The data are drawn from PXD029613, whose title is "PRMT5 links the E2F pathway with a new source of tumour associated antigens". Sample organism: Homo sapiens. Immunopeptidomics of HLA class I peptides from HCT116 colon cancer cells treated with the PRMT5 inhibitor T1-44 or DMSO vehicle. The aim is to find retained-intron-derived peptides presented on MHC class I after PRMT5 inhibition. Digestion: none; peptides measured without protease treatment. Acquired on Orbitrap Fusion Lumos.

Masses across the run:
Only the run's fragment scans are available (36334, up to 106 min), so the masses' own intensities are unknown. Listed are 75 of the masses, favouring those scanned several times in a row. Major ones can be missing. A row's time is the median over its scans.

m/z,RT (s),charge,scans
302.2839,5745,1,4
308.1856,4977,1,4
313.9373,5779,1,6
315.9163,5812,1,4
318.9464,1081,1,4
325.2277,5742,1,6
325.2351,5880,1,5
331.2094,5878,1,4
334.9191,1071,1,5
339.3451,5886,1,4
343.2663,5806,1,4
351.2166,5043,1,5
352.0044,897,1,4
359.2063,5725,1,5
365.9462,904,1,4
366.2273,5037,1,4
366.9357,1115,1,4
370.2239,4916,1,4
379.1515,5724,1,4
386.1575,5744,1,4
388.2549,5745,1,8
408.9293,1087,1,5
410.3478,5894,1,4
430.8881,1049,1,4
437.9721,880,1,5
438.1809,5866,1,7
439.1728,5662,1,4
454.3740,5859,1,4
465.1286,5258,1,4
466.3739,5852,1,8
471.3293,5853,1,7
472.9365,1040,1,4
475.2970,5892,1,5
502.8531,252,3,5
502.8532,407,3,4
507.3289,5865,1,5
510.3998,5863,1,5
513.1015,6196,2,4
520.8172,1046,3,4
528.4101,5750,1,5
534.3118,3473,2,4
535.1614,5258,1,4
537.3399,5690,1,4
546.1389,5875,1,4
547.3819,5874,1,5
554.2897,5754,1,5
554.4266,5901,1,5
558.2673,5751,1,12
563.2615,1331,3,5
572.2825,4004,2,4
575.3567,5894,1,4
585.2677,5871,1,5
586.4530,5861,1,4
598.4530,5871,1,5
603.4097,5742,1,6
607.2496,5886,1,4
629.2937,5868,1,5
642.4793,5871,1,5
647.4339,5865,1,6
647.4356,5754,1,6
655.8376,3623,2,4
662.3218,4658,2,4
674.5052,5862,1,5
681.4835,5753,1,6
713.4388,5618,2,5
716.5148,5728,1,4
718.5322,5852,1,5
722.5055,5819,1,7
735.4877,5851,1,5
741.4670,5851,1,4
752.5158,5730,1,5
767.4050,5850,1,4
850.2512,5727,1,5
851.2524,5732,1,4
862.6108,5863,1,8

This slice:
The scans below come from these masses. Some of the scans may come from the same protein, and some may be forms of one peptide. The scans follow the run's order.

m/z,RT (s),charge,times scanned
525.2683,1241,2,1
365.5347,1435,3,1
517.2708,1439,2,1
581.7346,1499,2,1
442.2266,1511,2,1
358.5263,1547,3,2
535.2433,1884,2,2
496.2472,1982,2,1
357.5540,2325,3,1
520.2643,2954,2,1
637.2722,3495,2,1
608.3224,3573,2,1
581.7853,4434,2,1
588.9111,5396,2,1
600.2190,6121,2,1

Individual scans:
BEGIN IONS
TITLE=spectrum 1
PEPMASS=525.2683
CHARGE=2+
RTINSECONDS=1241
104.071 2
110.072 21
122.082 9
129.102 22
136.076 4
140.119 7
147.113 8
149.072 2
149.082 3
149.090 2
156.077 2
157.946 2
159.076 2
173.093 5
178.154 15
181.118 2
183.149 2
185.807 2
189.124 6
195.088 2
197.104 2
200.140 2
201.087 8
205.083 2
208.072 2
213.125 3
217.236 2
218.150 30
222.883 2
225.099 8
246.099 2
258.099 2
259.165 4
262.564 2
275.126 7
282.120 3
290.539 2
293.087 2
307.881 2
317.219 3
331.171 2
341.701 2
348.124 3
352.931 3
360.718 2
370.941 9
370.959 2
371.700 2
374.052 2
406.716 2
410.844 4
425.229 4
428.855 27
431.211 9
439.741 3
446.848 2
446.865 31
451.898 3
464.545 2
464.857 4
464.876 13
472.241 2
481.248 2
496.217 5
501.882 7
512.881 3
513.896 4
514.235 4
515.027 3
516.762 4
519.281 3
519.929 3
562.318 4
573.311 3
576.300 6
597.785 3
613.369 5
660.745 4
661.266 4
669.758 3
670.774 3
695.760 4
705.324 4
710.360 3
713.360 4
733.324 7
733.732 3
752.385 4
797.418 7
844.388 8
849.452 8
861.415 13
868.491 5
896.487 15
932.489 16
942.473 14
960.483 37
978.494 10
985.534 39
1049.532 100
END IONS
What it could be:
  AEM[Oxidation]EKQKVA 0.99
Protein: Tyrosine-protein phosphatase non-receptor type 23 (PTPN23, Q9H3S7)
Fragment ions:
mz,ion
1049.532,p
960.483,b8
932.489,a8
896.487,b8-CH4SO
942.473,b8-H2O
861.415,b7
978.494,y8
431.211,b7²⁺
201.087,b2
844.388,b7-NH3
849.452,y7
797.418,b7-CH4SO
733.324,b6
189.124,y2
173.093,a2
705.324,a6
425.229,y7²⁺
317.219,y3
348.124,b3

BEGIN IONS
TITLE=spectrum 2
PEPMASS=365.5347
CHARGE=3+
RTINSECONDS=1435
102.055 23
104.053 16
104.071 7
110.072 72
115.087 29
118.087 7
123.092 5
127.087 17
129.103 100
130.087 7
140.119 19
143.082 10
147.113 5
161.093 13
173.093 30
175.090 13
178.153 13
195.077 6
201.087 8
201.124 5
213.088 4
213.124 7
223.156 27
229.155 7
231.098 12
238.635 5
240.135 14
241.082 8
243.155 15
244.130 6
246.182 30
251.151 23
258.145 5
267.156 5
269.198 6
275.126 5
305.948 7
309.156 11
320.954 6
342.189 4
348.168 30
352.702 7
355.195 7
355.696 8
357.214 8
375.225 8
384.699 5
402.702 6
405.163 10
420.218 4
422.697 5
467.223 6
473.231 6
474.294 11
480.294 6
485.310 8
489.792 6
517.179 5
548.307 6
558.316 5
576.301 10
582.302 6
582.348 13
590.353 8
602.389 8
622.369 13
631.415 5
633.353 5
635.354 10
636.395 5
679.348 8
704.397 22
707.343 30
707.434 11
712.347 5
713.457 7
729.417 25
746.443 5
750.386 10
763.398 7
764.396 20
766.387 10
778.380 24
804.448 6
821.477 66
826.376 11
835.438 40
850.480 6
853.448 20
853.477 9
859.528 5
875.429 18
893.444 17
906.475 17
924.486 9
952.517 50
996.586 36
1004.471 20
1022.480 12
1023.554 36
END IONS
What it could be:
  AAMNARPHKV 0.99
Protein: Heterogeneous nuclear ribonucleoprotein A1 (HNRNPA1, P09651) (or a close relative)
Fragment ions:
mz,ion
110.072,H immonium
821.477,y7
952.517,y8
1023.554,y9
348.168,b7-NH3²⁺
246.182,y2
115.087,a2
104.053,M immonium
707.434,y6
143.082,b2
118.087,y1
229.155,y2-NH3
804.448,y7-NH3
473.231,int(MNAR)
480.294,y4
636.395,y5
342.189,int(NAR)

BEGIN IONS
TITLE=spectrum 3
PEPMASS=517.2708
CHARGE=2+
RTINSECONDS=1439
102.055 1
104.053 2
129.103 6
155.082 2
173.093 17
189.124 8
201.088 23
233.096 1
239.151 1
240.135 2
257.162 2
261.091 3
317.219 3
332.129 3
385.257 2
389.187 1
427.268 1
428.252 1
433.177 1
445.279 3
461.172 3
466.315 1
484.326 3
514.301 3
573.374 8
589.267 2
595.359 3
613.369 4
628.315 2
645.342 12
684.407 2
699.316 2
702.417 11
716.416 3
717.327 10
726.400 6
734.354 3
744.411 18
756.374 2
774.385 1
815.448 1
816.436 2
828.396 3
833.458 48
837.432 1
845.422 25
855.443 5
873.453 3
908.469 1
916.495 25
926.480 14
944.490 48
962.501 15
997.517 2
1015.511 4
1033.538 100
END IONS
Compared with scan 1, this peptide measures about 15.99 Da lighter. Shared peaks include that scan's b2, y2 and y3. Moved by the same mass: scan 1's b3 to 332.129, b6 to 717.327, b7 to 845.422, b8 to 944.490, y7 to 833.458.
What it could be:
  AEMEKQKVA 0.99
Protein: Tyrosine-protein phosphatase non-receptor type 23 (PTPN23, Q9H3S7)
Fragment ions:
mz,ion
1033.538,p
944.490,b8
833.458,y7
845.422,b7
916.495,a8
201.088,b2
173.093,a2
962.501,y8
926.480,b8-H2O
702.417,y6
717.327,b6
573.374,y5
189.124,y2
461.172,b4
332.129,b3
317.219,y3
514.301,int(EKQK)
484.326,int(KQKV)
828.396,b7-NH3
261.091,int(EM)
445.279,y4
589.267,b5
699.316,b6-H2O
104.053,M immonium
684.407,y6-H2O
385.257,int(KQK)
816.436,y7-NH3
257.162,int(KQ)
389.187,int(MEK)
815.448,y7-H2O
233.096,int(EM-CO)
102.055,E immonium
433.177,a4
428.252,y4-NH3
427.268,y4-H2O

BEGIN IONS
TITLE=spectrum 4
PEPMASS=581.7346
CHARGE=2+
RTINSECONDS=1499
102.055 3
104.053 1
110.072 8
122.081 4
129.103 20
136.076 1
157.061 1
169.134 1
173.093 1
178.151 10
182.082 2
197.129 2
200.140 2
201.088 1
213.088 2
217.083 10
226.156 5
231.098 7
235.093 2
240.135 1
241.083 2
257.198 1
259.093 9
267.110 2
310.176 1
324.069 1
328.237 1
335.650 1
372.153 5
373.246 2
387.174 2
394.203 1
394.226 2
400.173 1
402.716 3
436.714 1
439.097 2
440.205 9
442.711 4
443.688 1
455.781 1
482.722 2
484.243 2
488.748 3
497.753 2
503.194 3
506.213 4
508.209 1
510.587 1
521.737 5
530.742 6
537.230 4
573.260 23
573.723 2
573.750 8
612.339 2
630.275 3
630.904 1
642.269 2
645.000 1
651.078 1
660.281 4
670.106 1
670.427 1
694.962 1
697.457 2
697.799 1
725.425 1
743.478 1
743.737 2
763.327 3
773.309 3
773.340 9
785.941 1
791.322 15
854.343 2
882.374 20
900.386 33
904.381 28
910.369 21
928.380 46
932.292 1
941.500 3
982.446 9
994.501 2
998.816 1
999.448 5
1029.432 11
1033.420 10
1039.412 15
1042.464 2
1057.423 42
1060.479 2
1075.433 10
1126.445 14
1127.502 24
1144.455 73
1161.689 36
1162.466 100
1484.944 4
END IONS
What it could be:
  EEMNRMHES 0.99
Protein: Guanine nucleotide-binding protein G(i) subunit alpha-3 (GNAI3, P08754) (or a close relative)
Fragment ions:
mz,ion
1162.466,p
928.380,b7
1057.423,b8
900.386,a7
904.381,y7
910.369,b7-H2O
1039.412,b8-H2O
791.322,b6
1029.432,a8
217.083,y2-H2O
1033.420,y8
259.093,b2
773.340,y6
110.072,H immonium
231.098,a2
372.153,y3
660.281,b5
773.309,b6-H2O
763.327,a6
102.055,a1
503.194,y4
642.269,b5-H2O
241.083,b2-H2O
235.093,y2
387.174,y6²⁺
104.053,M immonium
508.209,y8-H2O²⁺
443.688,y7-H2O²⁺

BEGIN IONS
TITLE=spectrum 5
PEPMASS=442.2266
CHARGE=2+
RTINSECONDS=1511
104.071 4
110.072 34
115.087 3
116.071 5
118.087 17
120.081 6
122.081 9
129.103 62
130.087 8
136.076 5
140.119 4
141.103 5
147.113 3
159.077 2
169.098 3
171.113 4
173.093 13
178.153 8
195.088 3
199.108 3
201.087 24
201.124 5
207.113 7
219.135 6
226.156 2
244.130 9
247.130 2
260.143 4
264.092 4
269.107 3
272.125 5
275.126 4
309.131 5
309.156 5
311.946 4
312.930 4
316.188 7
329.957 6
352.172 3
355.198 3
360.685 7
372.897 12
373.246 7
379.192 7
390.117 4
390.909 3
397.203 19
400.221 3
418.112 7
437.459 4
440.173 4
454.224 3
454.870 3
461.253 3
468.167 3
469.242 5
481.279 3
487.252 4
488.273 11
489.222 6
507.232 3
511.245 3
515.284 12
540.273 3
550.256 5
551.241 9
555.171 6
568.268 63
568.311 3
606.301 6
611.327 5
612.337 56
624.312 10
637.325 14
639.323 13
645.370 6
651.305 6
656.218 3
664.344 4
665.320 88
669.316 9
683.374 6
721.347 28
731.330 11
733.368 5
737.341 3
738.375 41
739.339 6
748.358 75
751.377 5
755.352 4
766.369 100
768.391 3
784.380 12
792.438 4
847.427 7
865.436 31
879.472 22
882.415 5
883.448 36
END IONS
What it could be:
  KMHGGGPTV 0.99
Protein: C-1-tetrahydrofolate synthase, cytoplasmic (MTHFD1, P11586)
Fragment ions:
mz,ion
766.369,b8
665.320,b7
748.358,b8-H2O
568.268,b6
738.375,a8
883.448,p
110.072,H immonium
397.203,b3
118.087,y1
637.325,a7
624.312,y7
551.241,b6-NH3
379.192,b3-H2O
316.188,y3
606.301,y7-H2O
219.135,y2
309.131,int(HGGG)
550.256,b6-H2O
469.242,y6-H2O
201.124,y2-H2O
755.352,y8
171.113,int(PT-CO)
487.252,y6
260.143,b2
355.198,y4-H2O
511.245,b5
199.108,int(PT)
269.107,int(MH)
540.273,a6
454.224,b4
737.341,y8-H2O
195.088,int(HG)

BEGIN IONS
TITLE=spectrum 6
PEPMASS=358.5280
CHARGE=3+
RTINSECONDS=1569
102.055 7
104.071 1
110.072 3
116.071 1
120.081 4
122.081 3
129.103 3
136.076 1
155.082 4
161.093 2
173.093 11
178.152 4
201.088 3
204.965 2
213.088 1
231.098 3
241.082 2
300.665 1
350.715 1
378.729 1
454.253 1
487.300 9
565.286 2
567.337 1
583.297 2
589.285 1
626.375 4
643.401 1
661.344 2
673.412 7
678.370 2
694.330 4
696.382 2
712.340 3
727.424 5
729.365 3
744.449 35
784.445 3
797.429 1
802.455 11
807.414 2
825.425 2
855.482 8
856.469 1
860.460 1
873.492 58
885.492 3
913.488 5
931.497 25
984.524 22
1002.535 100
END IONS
What it could be:
  AEETRGRLAA 0.99
Protein: Myosin-14 (MYH14, Q7Z406)
Fragment ions:
mz,ion
1002.535,y9
873.492,y8
744.449,y7
984.524,b9
173.093,a2
487.300,y5
855.482,y8-H2O
102.055,E immonium
727.424,y7-NH3
913.488,b8
626.375,y6-NH3
201.088,b2
885.492,a8
231.098,int(ET)
161.093,y2
643.401,y6
213.088,int(ET-H2O)
856.469,y8-NH3

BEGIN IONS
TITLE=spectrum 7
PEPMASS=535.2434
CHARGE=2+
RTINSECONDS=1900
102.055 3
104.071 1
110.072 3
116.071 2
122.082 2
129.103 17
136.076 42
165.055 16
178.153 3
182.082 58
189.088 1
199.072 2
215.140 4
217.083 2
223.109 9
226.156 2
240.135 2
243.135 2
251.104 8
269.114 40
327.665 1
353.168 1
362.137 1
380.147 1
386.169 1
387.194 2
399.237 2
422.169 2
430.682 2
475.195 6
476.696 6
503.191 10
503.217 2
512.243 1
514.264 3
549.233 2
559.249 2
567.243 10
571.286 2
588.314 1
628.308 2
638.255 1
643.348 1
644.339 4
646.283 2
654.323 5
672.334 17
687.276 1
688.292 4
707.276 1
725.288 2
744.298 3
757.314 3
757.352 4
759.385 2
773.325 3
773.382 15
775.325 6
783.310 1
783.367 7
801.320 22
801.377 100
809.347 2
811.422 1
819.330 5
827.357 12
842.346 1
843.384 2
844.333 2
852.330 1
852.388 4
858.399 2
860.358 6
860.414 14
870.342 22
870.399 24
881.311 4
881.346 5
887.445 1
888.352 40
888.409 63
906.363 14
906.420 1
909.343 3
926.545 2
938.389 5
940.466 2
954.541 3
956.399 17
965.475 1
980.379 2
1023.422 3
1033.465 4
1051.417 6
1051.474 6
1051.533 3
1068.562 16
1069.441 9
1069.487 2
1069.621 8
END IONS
What it could be:
  IERDGTESY 0.99
Protein: Serine/threonine-protein kinase PLK1 (PLK1, P53350)
Fragment ions:
mz,ion
801.377,b7
888.409,b8
182.082,y1
136.076,Y immonium
269.114,y2
870.399,b8-H2O
956.399,y8
672.334,b6
773.382,a7
860.414,a8
827.357,y7
251.104,y2-H2O
783.367,b7-H2O
938.389,y8-H2O
654.323,b6-H2O
644.339,a6
215.140,a2
102.055,E immonium
514.264,b4
243.135,b2
399.237,b3
1069.487,p
571.286,b5
809.347,y7-H2O
217.083,int(ES)
199.072,int(ES-H2O)
327.665,b6-H2O²⁺
380.147,y3-H2O
189.088,int(ES-CO)
Probably mixed in: YSDHPSGGSY/2 at m/z 535.21, with b4 503.191, y6 567.243, b6 687.276, b7 744.298, b8 801.320, y8 819.330, b9 888.352, y9 906.363

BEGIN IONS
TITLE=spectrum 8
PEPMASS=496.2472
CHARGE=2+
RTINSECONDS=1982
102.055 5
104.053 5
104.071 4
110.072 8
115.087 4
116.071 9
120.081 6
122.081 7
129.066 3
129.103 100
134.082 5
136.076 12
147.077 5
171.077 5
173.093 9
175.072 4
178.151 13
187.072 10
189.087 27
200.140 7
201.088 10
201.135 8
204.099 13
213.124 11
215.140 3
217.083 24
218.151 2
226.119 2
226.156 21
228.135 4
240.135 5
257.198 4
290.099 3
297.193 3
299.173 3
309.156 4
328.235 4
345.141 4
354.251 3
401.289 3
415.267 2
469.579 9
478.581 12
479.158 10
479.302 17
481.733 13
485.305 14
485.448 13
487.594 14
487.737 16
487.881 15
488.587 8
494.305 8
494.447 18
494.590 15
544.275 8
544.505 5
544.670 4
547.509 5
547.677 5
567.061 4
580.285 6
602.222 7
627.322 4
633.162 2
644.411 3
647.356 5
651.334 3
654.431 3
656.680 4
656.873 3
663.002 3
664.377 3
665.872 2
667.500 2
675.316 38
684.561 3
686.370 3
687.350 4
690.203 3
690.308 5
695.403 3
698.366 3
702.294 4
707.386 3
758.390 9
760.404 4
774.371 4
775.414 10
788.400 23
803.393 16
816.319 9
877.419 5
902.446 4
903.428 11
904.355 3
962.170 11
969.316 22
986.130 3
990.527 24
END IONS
What it could be:
  SEQKAMINA 0.99
Protein: Citron Rho-interacting kinase (CIT, O14578)
Fragment ions:
mz,ion
675.316,b6
189.087,a2
217.083,b2
788.400,b7
487.737,p-NH3²⁺
204.099,y2
187.072,y2-NH3
775.414,y7
758.390,y7-NH3
544.275,b5
102.055,E immonium
104.053,M immonium
647.356,y6
760.404,a7
345.141,b3
902.446,b8
299.173,y3-H2O

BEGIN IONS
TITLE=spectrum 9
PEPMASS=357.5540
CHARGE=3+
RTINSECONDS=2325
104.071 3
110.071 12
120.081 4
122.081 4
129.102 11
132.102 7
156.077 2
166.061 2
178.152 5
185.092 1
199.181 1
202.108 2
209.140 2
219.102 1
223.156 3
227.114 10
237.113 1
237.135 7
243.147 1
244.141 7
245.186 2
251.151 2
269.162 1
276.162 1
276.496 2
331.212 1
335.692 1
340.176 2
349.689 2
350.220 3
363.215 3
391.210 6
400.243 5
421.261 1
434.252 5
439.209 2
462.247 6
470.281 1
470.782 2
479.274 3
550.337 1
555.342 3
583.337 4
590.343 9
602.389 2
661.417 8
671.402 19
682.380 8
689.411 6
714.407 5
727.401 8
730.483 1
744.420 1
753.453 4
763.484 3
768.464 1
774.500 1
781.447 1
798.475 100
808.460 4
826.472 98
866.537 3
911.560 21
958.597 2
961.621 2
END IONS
What it could be:
  SRFAKVHIL 0.99
Protein: Exosome complex component CSL4 (EXOSC1, Q9Y3B2)
Fragment ions:
mz,ion
798.475,a7
826.472,b7
671.402,b6-H2O
110.071,H immonium
227.114,b2-NH3
590.343,b5
661.417,a6
237.135,int(VH)
244.141,b2
132.102,y1
689.411,b6
391.210,b3
462.247,b4
434.252,a4
808.460,b7-H2O
120.081,F immonium
350.220,int(VHI)
223.156,int(HI-CO)
363.215,a3
251.151,int(HI)
209.140,int(VH-CO)
245.186,y2
470.281,b8²⁺

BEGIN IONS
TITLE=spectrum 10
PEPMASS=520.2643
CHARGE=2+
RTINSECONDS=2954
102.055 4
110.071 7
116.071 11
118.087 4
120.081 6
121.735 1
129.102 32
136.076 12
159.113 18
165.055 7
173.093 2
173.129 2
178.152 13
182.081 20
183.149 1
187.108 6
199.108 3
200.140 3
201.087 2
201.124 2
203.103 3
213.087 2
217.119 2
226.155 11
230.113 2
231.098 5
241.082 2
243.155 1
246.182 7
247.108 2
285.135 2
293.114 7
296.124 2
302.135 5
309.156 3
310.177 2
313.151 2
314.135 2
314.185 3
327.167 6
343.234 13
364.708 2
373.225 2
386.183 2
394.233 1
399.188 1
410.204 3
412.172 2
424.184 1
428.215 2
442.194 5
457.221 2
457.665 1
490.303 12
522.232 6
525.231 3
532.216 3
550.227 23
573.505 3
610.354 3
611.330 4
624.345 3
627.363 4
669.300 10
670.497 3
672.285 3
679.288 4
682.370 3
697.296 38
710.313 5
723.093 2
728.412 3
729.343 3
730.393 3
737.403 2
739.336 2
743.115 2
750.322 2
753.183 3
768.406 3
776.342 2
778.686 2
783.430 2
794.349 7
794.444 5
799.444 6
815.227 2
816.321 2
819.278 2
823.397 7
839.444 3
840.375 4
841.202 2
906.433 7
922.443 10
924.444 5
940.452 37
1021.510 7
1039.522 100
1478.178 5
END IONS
What it could be:
  [Gln->pyro-Glu]-QEATHFPKV 0.99
Protein: Coiled-coil domain-containing protein 74A (CCDC74A, Q96AQ1) (or a close relative)
Fragment ions:
mz,ion
1039.522,p
697.296,b6
550.227,b5
343.234,y3
490.303,y4
922.443,b8
669.300,a6
794.349,b7
110.071,H immonium
246.182,y2
799.444,y7
120.081,F immonium
522.232,a5
302.135,int(EAT)
118.087,y1
679.288,b6-H2O
627.363,y5
102.055,E immonium
314.185,y5²⁺
728.412,y6
532.216,b5-H2O
241.082,b2
213.087,a2
386.183,int(THF)
776.342,b7-H2O
457.221,int(ATHF)
364.708,y6²⁺
373.225,int(FPK)

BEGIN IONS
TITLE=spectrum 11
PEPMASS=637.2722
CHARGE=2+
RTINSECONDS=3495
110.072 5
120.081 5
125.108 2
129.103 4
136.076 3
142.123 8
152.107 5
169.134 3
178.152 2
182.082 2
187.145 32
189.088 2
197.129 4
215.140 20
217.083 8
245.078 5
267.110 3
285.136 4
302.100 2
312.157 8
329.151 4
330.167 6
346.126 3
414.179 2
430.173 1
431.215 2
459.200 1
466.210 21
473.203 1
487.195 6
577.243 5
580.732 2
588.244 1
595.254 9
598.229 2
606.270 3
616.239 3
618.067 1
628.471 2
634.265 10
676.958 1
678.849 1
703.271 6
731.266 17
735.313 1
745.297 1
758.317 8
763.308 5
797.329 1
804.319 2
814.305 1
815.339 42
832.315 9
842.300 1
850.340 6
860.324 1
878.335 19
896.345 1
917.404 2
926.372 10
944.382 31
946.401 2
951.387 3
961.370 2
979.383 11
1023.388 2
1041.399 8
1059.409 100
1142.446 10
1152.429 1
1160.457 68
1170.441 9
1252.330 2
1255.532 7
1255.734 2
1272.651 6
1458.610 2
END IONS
What it could be:
  LTDEGYEHFY 0.99
Protein: Nardilysin (NRDC, O43847)
Fragment ions:
mz,ion
1059.409,y8
1160.457,y9
815.339,y6
187.145,a2
944.382,y7
466.210,y3
215.140,b2
926.372,y7-H2O
1142.446,y9-H2O
595.254,y4
1041.399,y8-H2O
758.317,y5
217.083,int(TD)
312.157,b3-H2O
330.167,b3
487.195,int(GYEH)
120.081,F immonium
110.072,H immonium
577.243,y4-H2O
245.078,int(DE)
197.129,b2-H2O
329.151,y2
285.136,int(HF)
267.110,int(EH)
346.126,int(TDE)
136.076,Y immonium
182.082,y1
302.100,int(DEG)
189.088,int(TD-CO)
580.732,y9²⁺
414.179,int(EHF)
797.329,y6-H2O
430.173,int(YEH)
473.203,b8²⁺

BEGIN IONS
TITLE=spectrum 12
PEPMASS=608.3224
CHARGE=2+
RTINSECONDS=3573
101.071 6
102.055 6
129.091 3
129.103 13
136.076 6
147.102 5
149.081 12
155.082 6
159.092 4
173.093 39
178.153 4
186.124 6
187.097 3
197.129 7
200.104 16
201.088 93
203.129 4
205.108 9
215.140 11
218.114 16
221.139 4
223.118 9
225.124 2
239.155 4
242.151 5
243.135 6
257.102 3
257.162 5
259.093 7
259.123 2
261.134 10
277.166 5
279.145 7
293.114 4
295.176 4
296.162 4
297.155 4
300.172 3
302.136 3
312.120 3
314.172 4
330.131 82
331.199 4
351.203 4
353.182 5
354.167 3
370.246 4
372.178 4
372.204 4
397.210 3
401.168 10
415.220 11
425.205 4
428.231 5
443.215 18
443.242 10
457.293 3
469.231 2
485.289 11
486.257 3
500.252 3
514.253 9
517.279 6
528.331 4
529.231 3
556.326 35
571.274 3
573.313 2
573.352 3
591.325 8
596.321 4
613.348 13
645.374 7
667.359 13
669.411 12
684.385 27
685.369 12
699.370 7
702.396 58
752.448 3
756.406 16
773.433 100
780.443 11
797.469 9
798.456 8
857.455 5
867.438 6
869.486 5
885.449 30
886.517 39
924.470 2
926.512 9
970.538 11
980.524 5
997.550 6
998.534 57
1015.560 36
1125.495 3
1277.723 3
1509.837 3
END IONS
What it could be:
  AEEIAGKWLQA 0.99
Protein: E3 ubiquitin-protein ligase UBR2 (UBR2, Q8IWV8)
Fragment ions:
mz,ion
773.433,y7
201.088,b2
330.131,b3
702.396,y6
998.534,b9
173.093,a2
886.517,y8
1015.560,y9
556.326,int(KWLQ)
885.449,b8
443.215,b4
218.114,y2
200.104,y2-H2O
756.406,y7-NH3
685.369,y6-NH3
970.538,a9
415.220,a4
215.140,int(EI-CO)
485.289,int(GKWL)
443.242,int(AGKW)
514.253,b5
699.370,b7
645.374,y5
259.093,int(EE)
186.124,int(GK)
101.071,Q immonium
102.055,E immonium
517.279,y4
867.438,b8-H2O
243.135,int(EI)
997.550,y9-H2O
257.162,int(AGK)
857.455,a8
869.486,y8-NH3
428.231,int(WLQ)
980.524,b9-H2O
242.151,int(LQ)
425.205,b4-H2O
159.092,W immonium
331.199,y3
372.204,int(GKW)
370.246,int(IAGK)
372.178,int(EEI)
314.172,y3-NH3
486.257,a5
312.120,b3-H2O
354.167,int(EEI-H2O)
302.136,a3
300.172,int(WL)
571.274,b6
500.252,y4-NH3
225.124,int(EI-H2O)

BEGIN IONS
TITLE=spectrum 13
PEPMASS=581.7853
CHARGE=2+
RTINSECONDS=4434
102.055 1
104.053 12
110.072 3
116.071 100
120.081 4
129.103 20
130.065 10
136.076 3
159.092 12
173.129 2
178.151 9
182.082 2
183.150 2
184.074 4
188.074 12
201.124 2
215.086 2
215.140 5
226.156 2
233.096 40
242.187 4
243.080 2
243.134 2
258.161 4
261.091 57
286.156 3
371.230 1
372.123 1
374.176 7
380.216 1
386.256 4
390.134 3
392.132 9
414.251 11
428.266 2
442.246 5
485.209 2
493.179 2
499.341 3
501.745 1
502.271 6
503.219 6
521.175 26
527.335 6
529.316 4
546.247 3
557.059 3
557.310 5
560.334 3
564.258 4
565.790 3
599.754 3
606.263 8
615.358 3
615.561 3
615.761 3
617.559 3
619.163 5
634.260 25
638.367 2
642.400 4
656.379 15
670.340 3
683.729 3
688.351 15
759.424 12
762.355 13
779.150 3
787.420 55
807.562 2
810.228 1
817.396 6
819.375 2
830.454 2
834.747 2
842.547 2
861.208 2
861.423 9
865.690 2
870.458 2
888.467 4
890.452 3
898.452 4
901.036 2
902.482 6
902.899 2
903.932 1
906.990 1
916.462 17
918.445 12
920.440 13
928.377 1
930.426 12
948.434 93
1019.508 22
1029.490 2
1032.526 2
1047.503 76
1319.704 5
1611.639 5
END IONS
What it could be:
  MEMEIKWVP 0.99
Protein: ESF1 homolog (ESF1, Q9H501)
Fragment ions:
mz,ion
116.071,y1
948.434,b7
1047.503,b8
261.091,b2
233.096,a2
521.175,b4
634.260,b5
1019.508,a8
920.440,a7
762.355,b6
159.092,W immonium
930.426,b7-H2O
104.053,M immonium
414.251,int(KWV)
392.132,b3
606.263,a5
374.176,int(MEI)
503.219,int(EMEI)
502.271,int(MEIK)
902.482,y7
527.335,int(IKWV)
215.140,y2
557.310,int(EIKW)
258.161,int(WV-CO)
242.187,int(IK)
529.316,y4
642.400,y5
286.156,int(WV)
390.134,int(EME)
428.266,int(IKW)
243.080,b2-H2O
1029.490,b8-H2O
493.179,a4
243.134,int(EI)
102.055,E immonium
371.230,int(EIK)
372.123,int(EME-H2O)

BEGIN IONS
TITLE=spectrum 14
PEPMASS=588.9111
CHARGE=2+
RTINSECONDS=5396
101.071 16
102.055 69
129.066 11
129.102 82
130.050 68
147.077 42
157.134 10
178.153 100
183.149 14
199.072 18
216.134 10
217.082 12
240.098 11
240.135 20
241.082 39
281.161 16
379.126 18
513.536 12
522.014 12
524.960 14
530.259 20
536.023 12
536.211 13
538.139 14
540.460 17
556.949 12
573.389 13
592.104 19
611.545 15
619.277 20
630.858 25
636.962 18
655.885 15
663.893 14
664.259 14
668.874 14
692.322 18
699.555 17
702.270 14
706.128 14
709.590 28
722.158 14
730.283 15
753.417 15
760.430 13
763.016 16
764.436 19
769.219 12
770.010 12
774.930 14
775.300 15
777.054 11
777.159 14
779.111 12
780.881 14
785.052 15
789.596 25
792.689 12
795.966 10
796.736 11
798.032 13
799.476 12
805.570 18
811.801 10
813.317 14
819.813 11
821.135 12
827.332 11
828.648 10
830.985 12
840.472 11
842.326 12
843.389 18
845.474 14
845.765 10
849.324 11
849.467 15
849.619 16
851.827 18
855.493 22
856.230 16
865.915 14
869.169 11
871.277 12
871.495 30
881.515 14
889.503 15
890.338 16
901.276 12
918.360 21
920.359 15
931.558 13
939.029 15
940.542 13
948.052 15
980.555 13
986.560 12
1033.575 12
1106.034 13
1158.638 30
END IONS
What it could be: not identified

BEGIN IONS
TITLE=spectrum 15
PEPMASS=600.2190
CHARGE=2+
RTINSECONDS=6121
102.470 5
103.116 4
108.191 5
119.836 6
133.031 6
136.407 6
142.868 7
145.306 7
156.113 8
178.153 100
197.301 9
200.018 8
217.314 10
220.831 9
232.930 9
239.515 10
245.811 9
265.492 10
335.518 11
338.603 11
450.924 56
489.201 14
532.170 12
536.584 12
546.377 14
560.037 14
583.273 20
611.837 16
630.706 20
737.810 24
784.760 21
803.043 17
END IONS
What it could be: unknown

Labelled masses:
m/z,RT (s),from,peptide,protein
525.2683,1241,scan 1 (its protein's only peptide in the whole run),AEM[Oxidation]EKQKVA,PTPN23 (rests on one peptide)
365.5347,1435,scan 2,AAMNARPHKV,HNRNPA1 (or a close relative)
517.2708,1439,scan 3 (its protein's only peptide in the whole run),AEMEKQKVA,PTPN23 (rests on one peptide)
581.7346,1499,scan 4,EEMNRMHES,GNAI3 (or a close relative)
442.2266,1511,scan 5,KMHGGGPTV,MTHFD1
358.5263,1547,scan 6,AEETRGRLAA,MYH14
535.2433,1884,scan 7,IERDGTESY,PLK1
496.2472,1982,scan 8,SEQKAMINA,CIT
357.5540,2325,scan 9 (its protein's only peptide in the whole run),SRFAKVHIL,EXOSC1 (rests on one peptide)
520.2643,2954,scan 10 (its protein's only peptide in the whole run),[Gln->pyro-Glu]-QEATHFPKV,CCDC74A (or a close relative) (rests on one peptide)
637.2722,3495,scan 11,LTDEGYEHFY,NRDC
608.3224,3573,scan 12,AEEIAGKWLQA,UBR2
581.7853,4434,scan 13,MEMEIKWVP,ESF1
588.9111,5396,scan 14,unknown,-
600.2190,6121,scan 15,unknown,-